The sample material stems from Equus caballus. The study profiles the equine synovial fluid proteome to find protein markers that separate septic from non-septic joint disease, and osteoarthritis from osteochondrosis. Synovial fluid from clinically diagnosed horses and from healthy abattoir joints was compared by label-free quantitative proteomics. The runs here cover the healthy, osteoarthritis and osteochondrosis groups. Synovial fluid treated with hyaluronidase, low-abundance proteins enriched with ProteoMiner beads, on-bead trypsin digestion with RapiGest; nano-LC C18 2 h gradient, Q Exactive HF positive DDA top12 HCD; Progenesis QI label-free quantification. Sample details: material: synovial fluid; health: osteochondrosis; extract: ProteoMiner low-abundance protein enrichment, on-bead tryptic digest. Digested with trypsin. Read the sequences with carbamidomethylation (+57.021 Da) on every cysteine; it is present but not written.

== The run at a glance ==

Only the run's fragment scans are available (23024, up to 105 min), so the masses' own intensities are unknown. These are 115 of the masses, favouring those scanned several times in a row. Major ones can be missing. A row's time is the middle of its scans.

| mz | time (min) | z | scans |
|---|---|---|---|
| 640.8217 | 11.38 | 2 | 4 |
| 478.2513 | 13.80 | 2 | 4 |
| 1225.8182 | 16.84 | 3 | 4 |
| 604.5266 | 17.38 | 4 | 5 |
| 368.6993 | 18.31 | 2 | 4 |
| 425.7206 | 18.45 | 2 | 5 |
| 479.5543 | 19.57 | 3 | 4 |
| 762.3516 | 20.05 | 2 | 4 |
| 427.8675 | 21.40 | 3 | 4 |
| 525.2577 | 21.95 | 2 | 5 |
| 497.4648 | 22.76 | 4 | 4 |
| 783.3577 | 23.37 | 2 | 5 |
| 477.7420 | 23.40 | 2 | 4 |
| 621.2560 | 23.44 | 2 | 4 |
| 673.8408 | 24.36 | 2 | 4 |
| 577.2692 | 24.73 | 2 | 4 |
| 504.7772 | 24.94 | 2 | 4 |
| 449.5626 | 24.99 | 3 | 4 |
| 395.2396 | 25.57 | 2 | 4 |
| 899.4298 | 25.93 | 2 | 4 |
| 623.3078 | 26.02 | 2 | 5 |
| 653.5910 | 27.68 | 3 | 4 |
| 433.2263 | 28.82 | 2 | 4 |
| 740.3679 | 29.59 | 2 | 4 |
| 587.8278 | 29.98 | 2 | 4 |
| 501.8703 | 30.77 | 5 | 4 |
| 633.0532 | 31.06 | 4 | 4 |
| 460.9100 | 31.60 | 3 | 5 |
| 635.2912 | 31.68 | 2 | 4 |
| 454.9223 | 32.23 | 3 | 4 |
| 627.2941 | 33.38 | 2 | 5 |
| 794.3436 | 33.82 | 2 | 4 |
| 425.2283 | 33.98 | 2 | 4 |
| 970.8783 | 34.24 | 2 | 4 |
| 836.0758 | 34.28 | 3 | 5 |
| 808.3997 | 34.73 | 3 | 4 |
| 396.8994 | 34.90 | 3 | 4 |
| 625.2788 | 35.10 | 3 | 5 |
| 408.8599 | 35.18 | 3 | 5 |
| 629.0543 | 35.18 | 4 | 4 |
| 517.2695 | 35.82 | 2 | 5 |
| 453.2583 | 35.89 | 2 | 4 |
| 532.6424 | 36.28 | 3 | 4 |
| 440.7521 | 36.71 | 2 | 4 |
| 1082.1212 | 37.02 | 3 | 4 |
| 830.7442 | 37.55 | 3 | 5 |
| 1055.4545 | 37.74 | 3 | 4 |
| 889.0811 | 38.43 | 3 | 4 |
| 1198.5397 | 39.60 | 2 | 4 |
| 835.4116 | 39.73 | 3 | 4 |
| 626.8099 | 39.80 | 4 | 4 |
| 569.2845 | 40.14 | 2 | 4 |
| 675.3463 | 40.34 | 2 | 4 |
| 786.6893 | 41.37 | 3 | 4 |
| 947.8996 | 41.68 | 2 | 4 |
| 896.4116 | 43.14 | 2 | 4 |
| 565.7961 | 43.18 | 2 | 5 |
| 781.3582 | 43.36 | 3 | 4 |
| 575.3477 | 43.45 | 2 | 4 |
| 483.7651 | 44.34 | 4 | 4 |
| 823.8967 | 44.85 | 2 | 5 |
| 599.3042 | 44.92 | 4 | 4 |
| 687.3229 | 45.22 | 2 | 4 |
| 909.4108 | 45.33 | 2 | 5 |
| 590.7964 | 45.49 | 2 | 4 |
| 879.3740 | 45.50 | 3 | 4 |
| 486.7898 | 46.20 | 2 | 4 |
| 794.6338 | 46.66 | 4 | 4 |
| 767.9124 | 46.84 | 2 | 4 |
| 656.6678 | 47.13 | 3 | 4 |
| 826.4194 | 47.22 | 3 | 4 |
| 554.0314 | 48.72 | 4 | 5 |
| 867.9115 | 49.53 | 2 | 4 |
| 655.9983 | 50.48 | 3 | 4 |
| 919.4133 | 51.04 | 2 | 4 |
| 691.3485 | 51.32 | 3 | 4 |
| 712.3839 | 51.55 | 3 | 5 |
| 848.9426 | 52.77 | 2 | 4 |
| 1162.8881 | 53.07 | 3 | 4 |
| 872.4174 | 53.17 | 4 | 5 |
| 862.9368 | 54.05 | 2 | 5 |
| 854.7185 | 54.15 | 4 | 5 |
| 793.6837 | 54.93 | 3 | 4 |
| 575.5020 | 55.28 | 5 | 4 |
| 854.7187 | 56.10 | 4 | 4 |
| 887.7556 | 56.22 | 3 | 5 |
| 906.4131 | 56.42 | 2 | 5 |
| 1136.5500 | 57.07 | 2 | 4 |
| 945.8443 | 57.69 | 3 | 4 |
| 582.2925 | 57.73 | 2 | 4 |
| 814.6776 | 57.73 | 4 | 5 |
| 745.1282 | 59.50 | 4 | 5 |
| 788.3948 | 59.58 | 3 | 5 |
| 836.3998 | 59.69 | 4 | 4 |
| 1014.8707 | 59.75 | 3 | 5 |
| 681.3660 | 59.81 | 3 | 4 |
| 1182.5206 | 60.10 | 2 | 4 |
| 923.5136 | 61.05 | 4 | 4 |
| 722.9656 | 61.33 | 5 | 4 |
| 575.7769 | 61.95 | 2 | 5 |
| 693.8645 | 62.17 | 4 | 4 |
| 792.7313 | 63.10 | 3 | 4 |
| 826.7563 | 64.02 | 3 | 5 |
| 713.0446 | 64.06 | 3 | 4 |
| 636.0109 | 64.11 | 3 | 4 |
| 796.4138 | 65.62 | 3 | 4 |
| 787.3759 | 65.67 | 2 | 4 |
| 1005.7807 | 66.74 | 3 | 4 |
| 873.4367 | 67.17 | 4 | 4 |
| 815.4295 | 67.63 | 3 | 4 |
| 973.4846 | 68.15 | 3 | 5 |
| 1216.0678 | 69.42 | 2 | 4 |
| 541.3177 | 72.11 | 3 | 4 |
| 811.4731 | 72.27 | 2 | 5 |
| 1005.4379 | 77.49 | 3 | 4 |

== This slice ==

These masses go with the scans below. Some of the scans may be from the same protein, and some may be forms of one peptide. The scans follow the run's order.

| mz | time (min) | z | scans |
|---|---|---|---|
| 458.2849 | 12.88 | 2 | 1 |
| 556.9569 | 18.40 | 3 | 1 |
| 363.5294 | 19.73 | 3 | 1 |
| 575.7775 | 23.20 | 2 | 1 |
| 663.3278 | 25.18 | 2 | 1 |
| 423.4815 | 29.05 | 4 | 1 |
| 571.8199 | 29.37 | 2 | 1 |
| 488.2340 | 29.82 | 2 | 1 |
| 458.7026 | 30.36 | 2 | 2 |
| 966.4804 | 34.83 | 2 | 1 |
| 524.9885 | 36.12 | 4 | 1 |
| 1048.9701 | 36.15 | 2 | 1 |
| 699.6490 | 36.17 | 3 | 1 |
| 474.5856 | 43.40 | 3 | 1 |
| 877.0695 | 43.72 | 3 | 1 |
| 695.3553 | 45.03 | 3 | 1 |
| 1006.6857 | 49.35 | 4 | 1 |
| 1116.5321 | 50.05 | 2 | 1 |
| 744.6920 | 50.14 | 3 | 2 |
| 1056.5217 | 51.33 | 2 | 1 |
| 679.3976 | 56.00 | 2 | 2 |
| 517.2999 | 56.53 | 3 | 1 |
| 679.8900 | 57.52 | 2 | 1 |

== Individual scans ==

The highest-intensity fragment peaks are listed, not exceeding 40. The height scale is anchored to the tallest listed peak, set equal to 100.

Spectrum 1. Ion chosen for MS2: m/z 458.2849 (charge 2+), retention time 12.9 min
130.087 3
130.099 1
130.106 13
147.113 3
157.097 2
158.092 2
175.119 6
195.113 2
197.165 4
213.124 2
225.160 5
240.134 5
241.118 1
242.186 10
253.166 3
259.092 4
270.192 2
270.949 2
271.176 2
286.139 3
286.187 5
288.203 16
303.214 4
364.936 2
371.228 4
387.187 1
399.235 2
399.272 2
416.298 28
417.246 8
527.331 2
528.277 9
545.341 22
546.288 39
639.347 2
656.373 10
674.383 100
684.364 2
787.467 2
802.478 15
ID: LKEEIRK
Confidence: 90%
Close rivals: none close
Assignments: {"130.087": "y1-NH3", "147.113": "y1", "225.160": "b2-NH3", "242.186": "b2", "259.092": "EE internal", "270.192": "IR internal", "286.187": "y2-NH3", "303.214": "y2", "371.228": "b3", "387.187": "KEE internal", "399.235": "EIR internal", "399.272": "y3-NH3", "416.298": "y3", "527.331": "y4-H2O", "528.277": "EEIR internal", "545.341": "y4", "656.373": "y5-H2O", "674.383": "y5", "802.478": "y6"}

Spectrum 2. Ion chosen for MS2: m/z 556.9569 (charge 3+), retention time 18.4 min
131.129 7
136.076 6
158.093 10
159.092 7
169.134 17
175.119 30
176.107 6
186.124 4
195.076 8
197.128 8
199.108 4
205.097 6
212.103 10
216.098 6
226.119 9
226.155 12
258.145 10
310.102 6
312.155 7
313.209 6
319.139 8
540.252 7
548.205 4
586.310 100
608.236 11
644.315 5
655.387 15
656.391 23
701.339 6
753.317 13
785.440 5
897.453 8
ID: RREDSKPVDPQWR
Confidence: 99%
Close rivals: none close
Assignments: {"158.093": "y1-NH3", "159.092": "immonium W", "169.134": "PV-CO internal", "175.119": "y1", "197.128": "PV internal", "226.119": "PQ internal", "226.155": "KP internal", "312.155": "PVD internal", "313.209": "b2", "540.252": "b4-NH3", "586.310": "y4", "644.315": "b5", "701.339": "y5", "897.453": "y7"}

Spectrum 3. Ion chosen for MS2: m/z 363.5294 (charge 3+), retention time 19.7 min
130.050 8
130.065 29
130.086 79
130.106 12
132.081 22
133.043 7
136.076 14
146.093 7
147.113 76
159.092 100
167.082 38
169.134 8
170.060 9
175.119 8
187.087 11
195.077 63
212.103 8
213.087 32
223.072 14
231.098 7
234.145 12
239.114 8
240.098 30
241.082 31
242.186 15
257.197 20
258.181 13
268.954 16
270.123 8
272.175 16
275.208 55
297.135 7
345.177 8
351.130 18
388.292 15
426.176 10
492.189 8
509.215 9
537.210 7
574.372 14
ID: EEQQWIKK
Confidence: 99%
Close rivals: none close
Assignments: {"130.086": "y1-NH3", "147.113": "y1", "159.092": "immonium W", "231.098": "a2", "241.082": "b2-H2O", "242.186": "IK internal", "257.197": "y2-H2O", "258.181": "y2-NH3", "275.208": "y2", "388.292": "y3", "574.372": "y4"}

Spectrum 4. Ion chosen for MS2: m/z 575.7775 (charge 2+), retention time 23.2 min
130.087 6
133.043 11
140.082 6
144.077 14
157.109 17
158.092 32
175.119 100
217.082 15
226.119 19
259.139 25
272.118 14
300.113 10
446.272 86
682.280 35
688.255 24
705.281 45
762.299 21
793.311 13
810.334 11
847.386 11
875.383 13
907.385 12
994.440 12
ID: RCCLDGLTR
Confidence: 99%
Close rivals: none close
Assignments: {"133.043": "immonium C(cam)", "157.109": "y1-H2O", "158.092": "y1-NH3", "175.119": "y1", "259.139": "y2-NH3", "300.113": "b2-NH3", "446.272": "y4", "688.255": "b5-NH3", "705.281": "b5", "762.299": "b6", "847.386": "a7", "875.383": "b7", "994.440": "y8"}

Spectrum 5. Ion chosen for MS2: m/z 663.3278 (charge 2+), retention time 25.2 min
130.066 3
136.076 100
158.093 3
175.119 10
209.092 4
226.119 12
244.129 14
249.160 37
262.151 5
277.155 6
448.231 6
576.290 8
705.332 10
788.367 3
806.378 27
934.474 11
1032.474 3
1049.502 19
ID: YLDKTEQWSR
Confidence: 99%
Close rivals: none close
Assignments: {"136.076": "immonium Y", "158.093": "y1-NH3", "175.119": "y1", "244.129": "DK internal", "249.160": "a2", "262.151": "y2", "277.155": "b2", "448.231": "y3", "576.290": "y4", "705.332": "y5", "788.367": "y6-H2O", "806.378": "y6", "934.474": "y7", "1032.474": "y8-NH3", "1049.502": "y8"}

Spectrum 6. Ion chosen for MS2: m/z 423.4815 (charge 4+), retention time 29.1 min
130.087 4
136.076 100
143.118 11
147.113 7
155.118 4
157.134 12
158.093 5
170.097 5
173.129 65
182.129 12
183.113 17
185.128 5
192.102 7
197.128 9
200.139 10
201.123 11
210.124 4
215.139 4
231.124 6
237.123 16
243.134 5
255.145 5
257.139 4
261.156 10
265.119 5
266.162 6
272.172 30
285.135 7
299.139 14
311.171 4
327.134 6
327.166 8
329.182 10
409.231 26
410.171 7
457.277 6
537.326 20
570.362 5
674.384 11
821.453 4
ID: SLQVALEEFHKHPR
Confidence: 99%
Close rivals: none close
Assignments: {"157.134": "AL-CO internal", "158.093": "y1-NH3", "173.129": "a2", "183.113": "b2-H2O", "185.128": "AL internal", "201.123": "b2", "215.139": "LE-CO internal", "243.134": "LE internal", "255.145": "y2-NH3", "257.139": "FH-CO internal", "266.162": "HK internal", "272.172": "y2", "285.135": "FH internal", "311.171": "b3-H2O", "329.182": "b3", "409.231": "y3", "537.326": "y4", "674.384": "y5", "821.453": "y6"}

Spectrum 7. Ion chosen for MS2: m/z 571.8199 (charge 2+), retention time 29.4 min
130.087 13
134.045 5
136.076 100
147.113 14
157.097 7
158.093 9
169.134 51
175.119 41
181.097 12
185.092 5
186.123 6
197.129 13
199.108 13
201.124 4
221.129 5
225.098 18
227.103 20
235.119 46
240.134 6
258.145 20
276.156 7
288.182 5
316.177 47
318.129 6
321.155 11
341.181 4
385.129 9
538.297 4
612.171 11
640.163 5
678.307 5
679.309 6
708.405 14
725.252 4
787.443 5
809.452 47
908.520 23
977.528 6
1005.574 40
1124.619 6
ID: HPVTGLSLYR
Confidence: 99%
Close rivals: none close
Assignments: {"136.076": "immonium Y", "158.093": "y1-NH3", "169.134": "PV-CO internal", "175.119": "y1", "197.129": "PV internal", "201.124": "VT internal", "235.119": "b2", "240.134": "VTG-H2O internal", "258.145": "VTG internal", "316.177": "b3-H2O", "321.155": "y2-NH3", "538.297": "y4", "708.405": "y6", "787.443": "b8-H2O", "809.452": "y7", "908.520": "y8", "1005.574": "y9"}

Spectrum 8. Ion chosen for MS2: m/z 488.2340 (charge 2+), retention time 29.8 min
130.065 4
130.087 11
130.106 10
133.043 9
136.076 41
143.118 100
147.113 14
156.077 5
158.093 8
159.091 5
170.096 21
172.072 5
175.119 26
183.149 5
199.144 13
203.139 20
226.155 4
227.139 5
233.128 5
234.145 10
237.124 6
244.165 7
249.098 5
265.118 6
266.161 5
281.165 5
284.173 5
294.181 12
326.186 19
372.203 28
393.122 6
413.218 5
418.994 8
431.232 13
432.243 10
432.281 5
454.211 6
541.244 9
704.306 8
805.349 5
ID: unknown

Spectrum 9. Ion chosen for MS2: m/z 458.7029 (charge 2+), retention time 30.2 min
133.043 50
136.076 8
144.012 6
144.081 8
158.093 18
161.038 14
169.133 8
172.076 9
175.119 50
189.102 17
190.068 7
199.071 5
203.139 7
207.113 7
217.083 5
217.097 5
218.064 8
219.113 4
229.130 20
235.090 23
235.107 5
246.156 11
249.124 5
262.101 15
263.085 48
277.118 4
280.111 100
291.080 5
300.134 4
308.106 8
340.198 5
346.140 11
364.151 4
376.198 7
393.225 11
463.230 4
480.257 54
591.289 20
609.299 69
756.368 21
ID: CFERTFG
Confidence: 90%
Close rivals: none close
Assignments: {"133.043": "a1", "249.124": "TF internal", "277.118": "FE internal", "280.111": "a2", "308.106": "b2", "463.230": "y4-NH3", "480.257": "y4", "591.289": "y5-H2O", "609.299": "y5", "756.368": "y6"}

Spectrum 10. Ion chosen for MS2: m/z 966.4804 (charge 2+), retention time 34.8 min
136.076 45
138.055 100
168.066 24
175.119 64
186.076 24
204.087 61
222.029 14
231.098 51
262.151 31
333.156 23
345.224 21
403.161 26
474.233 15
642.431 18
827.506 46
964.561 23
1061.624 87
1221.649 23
ID: QGFSYQCPHGQVVVAVR
Confidence: 99%
Close rivals: none close
Assignments: {"136.076": "immonium Y", "175.119": "y1", "333.156": "b3", "345.224": "y3", "403.161": "b4-NH3", "642.431": "y6", "827.506": "y8", "964.561": "y9", "1061.624": "y10", "1221.649": "y11"}

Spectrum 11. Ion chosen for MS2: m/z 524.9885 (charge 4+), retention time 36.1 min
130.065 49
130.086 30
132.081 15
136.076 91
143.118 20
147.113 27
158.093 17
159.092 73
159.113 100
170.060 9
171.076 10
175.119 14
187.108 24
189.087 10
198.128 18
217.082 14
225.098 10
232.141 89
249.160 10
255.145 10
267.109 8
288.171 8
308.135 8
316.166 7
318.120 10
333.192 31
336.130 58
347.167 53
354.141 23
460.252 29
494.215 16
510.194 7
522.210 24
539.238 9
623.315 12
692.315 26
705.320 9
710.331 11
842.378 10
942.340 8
ID: ESHWIGLTDSEHENEWK
Confidence: 90%
Close rivals: none close
Assignments: {"130.086": "y1-NH3", "147.113": "y1", "159.092": "immonium W", "189.087": "a2", "217.082": "b2", "316.166": "y2-NH3", "333.192": "y2", "336.130": "b3-H2O", "354.141": "b3", "510.194": "EHEN internal", "522.210": "b4-H2O", "692.315": "b6-H2O", "705.320": "y5", "710.331": "b6", "842.378": "y6"}

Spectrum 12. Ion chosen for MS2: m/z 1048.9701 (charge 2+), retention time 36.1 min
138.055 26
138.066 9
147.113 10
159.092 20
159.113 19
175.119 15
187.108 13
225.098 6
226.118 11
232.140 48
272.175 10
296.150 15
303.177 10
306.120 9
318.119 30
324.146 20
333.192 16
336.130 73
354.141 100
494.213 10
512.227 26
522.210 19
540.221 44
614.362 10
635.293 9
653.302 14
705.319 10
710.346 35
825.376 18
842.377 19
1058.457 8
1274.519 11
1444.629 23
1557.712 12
The same neutral mass as scan 11, in a different charge state and at about the same time. Shared peaks include that scan's b3, y1, y2, y5 and y6.
ID: ESHWIGLTDSEHENEWK
Confidence: 99%
Close rivals: none close
Assignments: {"147.113": "y1", "159.092": "immonium W", "225.098": "SH internal", "296.150": "HW-CO internal", "324.146": "HW internal", "333.192": "y2", "336.130": "b3-H2O", "354.141": "b3", "512.227": "a4", "522.210": "b4-H2O", "540.221": "b4", "635.293": "b5-H2O", "653.302": "b5", "705.319": "y5", "842.377": "y6", "1058.457": "y8", "1274.519": "y10", "1444.629": "y12", "1557.712": "y13"}

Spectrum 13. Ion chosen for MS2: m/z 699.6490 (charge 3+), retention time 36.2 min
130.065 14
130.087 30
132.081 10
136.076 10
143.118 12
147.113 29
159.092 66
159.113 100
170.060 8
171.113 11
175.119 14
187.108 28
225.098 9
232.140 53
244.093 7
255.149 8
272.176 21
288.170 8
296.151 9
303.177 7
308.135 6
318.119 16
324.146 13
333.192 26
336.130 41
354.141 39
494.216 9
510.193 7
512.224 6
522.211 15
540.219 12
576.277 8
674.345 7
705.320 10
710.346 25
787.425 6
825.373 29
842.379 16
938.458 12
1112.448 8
The same neutral mass as scan 11, in a different charge state and at about the same time. Recurring here: scan 11's b3, y1, y2, y5 and y6.
ID: ESHWIGLTDSEHENEWK
Confidence: 90%
Close rivals: none close
Assignments: {"130.087": "y1-NH3", "147.113": "y1", "159.092": "immonium W", "333.192": "y2", "336.130": "b3-H2O", "354.141": "b3", "510.193": "EHEN internal", "512.224": "a4", "522.211": "b4-H2O", "540.219": "b4", "576.277": "y4", "705.320": "y5", "842.379": "y6"}

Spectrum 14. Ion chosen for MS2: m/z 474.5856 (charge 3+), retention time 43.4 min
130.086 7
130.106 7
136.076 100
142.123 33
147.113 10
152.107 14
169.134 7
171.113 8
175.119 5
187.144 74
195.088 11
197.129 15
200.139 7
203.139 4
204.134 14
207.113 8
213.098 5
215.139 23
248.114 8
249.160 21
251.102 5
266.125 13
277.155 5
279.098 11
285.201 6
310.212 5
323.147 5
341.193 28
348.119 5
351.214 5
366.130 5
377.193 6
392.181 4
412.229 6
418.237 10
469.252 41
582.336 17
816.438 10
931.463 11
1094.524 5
ID: YAHLDKYLGDVK
Confidence: 85%
Close rivals: none of these, probability 15%
Assignments: {"130.086": "y1-NH3", "136.076": "immonium Y", "147.113": "y1", "207.113": "a2", "418.237": "y4", "469.252": "y8^2"}

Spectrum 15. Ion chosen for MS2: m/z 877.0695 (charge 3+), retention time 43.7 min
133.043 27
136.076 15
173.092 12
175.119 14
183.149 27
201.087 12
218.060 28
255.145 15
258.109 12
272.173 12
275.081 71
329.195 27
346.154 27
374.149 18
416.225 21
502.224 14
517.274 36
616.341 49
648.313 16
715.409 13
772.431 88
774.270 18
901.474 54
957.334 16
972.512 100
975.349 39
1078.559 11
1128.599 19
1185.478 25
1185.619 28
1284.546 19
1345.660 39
ID: (-17.03)-QDSCKGDSGGPLVCGGVAEGVVTSGPR
Confidence: 99%
Close rivals: none close
Assignments: {"133.043": "immonium C(cam)", "173.092": "AE-CO internal", "175.119": "y1", "201.087": "AE internal", "218.060": "CG internal", "255.145": "y2-NH3", "258.109": "AEG internal", "272.173": "y2", "275.081": "CGG internal", "329.195": "y3", "346.154": "CKG internal", "374.149": "VCGG internal", "416.225": "y4", "517.274": "y5", "616.341": "y6", "715.409": "y7", "772.431": "y8", "774.270": "b7", "901.474": "y9", "957.334": "b10-H2O", "972.512": "y10", "975.349": "b10", "1128.599": "y12", "1185.478": "b12", "1185.619": "y13", "1284.546": "b13", "1345.660": "y14"}

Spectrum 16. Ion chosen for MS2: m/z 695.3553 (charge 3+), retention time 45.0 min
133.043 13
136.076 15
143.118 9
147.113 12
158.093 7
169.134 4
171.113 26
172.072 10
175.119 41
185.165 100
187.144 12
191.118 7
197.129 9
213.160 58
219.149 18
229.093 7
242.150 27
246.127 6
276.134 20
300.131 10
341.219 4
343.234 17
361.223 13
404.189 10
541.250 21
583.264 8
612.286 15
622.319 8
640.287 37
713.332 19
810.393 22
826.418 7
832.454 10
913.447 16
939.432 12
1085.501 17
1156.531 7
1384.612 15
ID: LVLGAFVGGNAGDSLTAHNDR
Confidence: 99%
Close rivals: none close
Assignments: {"143.118": "LG-CO internal", "158.093": "y1-NH3", "171.113": "LG internal", "172.072": "GN internal", "175.119": "y1", "185.165": "a2", "213.160": "b2", "229.093": "GGN internal", "242.150": "LGA internal", "276.134": "GAF internal", "300.131": "GGNA internal", "341.219": "VLGA internal", "404.189": "y3", "541.250": "y4", "612.286": "y5", "713.332": "y6", "826.418": "y7", "913.447": "y8", "1085.501": "y10", "1156.531": "y11", "1384.612": "y14"}
Further peaks fit a co-eluting peptide: LVECLEGNCAEGLGMNYR (3+), giving y4 583.264, y5 640.287, y7 810.393, y8 939.432

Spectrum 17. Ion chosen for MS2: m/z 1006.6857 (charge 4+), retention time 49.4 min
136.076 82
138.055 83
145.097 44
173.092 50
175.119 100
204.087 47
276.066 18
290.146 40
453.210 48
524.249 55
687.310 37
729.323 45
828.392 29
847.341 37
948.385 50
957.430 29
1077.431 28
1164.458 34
ID: KCDPVEVELDNQVVTASQSNICDEESETCYAYDR
Confidence: 90%
Close rivals: none close
Assignments: {"136.076": "immonium Y", "145.097": "TA-CO internal", "173.092": "TA internal", "175.119": "y1", "276.066": "CD internal", "290.146": "y2", "453.210": "y3", "524.249": "y4", "687.310": "y5", "729.323": "b6", "828.392": "b7", "847.341": "y6", "948.385": "y7", "957.430": "b8", "1077.431": "y8", "1164.458": "y9"}

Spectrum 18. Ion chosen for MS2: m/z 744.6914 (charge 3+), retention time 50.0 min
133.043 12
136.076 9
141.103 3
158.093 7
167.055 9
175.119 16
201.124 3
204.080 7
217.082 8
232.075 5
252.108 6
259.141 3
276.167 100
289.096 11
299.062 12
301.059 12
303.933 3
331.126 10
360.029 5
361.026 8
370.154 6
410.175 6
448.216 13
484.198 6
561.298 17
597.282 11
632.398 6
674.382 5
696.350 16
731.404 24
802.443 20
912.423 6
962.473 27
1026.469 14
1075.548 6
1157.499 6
ID: TMHNLVSENMLCAGILGDTR
Confidence: 99%
Close rivals: none close
Assignments: {"133.043": "immonium C(cam)", "158.093": "y1-NH3", "175.119": "y1", "204.080": "CA-CO internal", "217.082": "SE internal", "232.075": "CA internal", "252.108": "HN internal", "259.141": "y2-NH3", "276.167": "y2", "289.096": "CAG internal", "331.126": "SEN internal", "370.154": "b3", "448.216": "y4", "484.198": "b4", "561.298": "y5", "597.282": "b5", "674.382": "y6", "696.350": "b6", "731.404": "y7", "802.443": "y8", "912.423": "b8", "962.473": "y9", "1026.469": "b9", "1075.548": "y10", "1157.499": "b10"}

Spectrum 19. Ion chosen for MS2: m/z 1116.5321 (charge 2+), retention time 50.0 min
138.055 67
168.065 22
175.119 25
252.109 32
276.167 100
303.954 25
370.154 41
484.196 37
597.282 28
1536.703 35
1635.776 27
The same neutral mass as scan 18, in a different charge state and at about the same time. Recurring here: that scan's b3, b4, b5, y1 and y2.
ID: TMHNLVSENMLCAGILGDTR
Confidence: 90%
Close rivals: none close
Assignments: {"175.119": "y1", "252.109": "HN internal", "276.167": "y2", "370.154": "b3", "484.196": "b4", "597.282": "b5", "1536.703": "y14", "1635.776": "y15"}

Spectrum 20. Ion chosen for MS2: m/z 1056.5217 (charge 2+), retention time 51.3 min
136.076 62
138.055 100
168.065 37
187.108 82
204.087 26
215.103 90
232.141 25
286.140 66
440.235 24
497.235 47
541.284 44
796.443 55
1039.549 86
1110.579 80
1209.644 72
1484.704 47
ID: DVAAGTLCDVAGWGVVTHAGR
Confidence: 99%
Close rivals: none close
Assignments: {"187.108": "a2", "215.103": "b2", "232.141": "y2", "286.140": "b3", "440.235": "y4", "497.235": "b6-H2O", "541.284": "y5", "796.443": "y8", "1039.549": "y10", "1110.579": "y11", "1209.644": "y12", "1484.704": "y14"}

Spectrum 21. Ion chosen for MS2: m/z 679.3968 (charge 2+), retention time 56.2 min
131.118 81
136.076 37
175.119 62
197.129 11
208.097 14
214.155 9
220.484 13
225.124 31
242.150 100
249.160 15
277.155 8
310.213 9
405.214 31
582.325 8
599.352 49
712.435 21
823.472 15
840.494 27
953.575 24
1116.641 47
ID: LQYLQLPVLDR
Confidence: 99%
Close rivals: none close
Assignments: {"136.076": "immonium Y", "175.119": "y1", "197.129": "PV internal", "214.155": "a2", "225.124": "b2-NH3", "242.150": "b2", "249.160": "YL-CO internal", "277.155": "YL internal", "310.213": "LPV internal", "405.214": "b3", "582.325": "y5-NH3", "599.352": "y5", "712.435": "y6", "823.472": "y7-NH3", "840.494": "y7", "953.575": "y8", "1116.641": "y9"}

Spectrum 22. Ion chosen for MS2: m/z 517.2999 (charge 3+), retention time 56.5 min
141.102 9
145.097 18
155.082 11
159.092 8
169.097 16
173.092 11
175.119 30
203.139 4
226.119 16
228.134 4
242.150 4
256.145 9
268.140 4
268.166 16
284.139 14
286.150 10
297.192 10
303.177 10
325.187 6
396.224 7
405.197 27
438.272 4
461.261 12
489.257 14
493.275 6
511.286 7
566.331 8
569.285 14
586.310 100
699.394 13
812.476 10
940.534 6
ID: ATLGPAVQLLPWQR
Confidence: 99%
Close rivals: none close
Assignments: {"141.102": "PA-CO internal", "145.097": "a2", "155.082": "b2-H2O", "159.092": "immonium W", "169.097": "PA internal", "173.092": "b2", "175.119": "y1", "226.119": "GPA internal", "228.134": "VQ internal", "242.150": "QL internal", "256.145": "PW-CO internal", "268.166": "b3-H2O", "284.139": "PW internal", "286.150": "y2-NH3", "303.177": "y2", "325.187": "b4-H2O", "396.224": "PAVQ internal", "489.257": "y3", "493.275": "b6-H2O", "511.286": "b6", "569.285": "y4-NH3", "586.310": "y4", "699.394": "y5", "812.476": "y6", "940.534": "y7"}

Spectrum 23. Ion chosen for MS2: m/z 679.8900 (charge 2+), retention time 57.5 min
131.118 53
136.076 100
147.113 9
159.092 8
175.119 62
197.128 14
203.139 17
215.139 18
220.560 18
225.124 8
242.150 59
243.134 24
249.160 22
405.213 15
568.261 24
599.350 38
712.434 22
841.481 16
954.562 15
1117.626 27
Against scan 21, this peptide measures about 0.99 Da heavier. Recurring here: scan 21's b2, b3, y1, y5 and y6. Shifted by that mass: that scan's y7 to 841.481, y8 to 954.562, y9 to 1117.626.
ID: LQYLQ(+0.98)LPVLDR
Confidence: 99%
Close rivals: none close
Assignments: {"136.076": "immonium Y", "175.119": "y1", "197.128": "PV internal", "215.139": "LQ(+0.98)-CO internal", "225.124": "b2-NH3", "242.150": "b2", "243.134": "LQ(+0.98) internal", "405.213": "b3", "599.350": "y5", "712.434": "y6", "841.481": "y7", "954.562": "y8", "1117.626": "y9"}

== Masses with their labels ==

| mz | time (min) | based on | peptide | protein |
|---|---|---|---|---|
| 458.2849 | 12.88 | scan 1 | LKEEIRK | - |
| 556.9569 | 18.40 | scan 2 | RREDSKPVDPQWR | SERPIND1 |
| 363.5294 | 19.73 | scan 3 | EEQQWIKK | COLEC12 |
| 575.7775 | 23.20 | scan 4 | RCCLDGLTR | C4a anaphylatoxin (A0A9L0R7H5) |
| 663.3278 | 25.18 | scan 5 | YLDKTEQWSR | C4a anaphylatoxin (A0A9L0R7H5) |
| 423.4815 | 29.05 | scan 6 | SLQVALEEFHKHPR | Retinoic acid receptor responder protein 2 (A0A9L0TU46) |
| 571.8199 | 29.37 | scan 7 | HPVTGLSLYR | TFRC |
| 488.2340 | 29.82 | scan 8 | unlabelled | - |
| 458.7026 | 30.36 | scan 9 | CFERTFG | ENPP1 |
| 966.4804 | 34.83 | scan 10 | QGFSYQCPHGQVVVAVR | DPT |
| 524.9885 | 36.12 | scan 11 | ESHWIGLTDSEHENEWK | COLEC12 |
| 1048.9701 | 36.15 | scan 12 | ESHWIGLTDSEHENEWK | COLEC12 |
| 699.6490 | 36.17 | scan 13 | ESHWIGLTDSEHENEWK | COLEC12 |
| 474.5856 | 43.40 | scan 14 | YAHLDKYLGDVK | ENPP1 |
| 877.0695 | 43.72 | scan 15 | (-17.03)-QDSCKGDSGGPLVCGGVAEGVVTSGPR | Complement factor D (A0A3Q2LBP6) |
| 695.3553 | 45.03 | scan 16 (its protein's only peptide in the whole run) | LVLGAFVGGNAGDSLTAHNDR | Fibrinogen C-terminal domain-containing protein (A0A3Q2HCW6) (rests on one peptide) |
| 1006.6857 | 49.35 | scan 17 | KCDPVEVELDNQVVTASQSNICDEESETCYAYDR | Joining chain of multimeric IgA and IgM (A0A9L0RV55) |
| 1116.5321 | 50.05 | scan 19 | TMHNLVSENMLCAGILGDTR | PROC |
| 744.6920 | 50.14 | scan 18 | TMHNLVSENMLCAGILGDTR | PROC |
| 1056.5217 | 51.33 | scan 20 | DVAAGTLCDVAGWGVVTHAGR | Complement factor D (A0A3Q2LBP6) |
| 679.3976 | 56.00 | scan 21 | LQYLQLPVLDR | Complement factor D (A0A3Q2LBP6) |
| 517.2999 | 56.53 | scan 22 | ATLGPAVQLLPWQR | Complement factor D (A0A3Q2LBP6) |
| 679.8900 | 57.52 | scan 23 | LQYLQ(+0.98)LPVLDR | Complement factor D (A0A3Q2LBP6) |

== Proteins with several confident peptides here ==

- Scans 3, 11, 12 and 13: 2 peptides of Collectin-12 (COLEC12, A0A9L0TQZ5). These scans cover residues 689-696 and 702-718 of its 782 residues.
- Scans 4 and 5: 2 peptides of C4a anaphylatoxin (LOC100059239, A0A9L0R7H5). These scans cover residues 701-709 and 1027-1036 of its 1744 residues.
- Scans 9 and 14: 2 peptides of Ectonucleotide pyrophosphatase/phosphodiesterase family member 1 (ENPP1, A0A9L0T152). These scans cover residues 149-155 and 471-482 of its 962 residues.
- Scans 15, 20, 21, 22 and 23: 4 peptides of Complement factor D (A0A3Q2LBP6). These scans cover residues 284-297, 301-321, 326-336 and 362-388 of its 419 residues.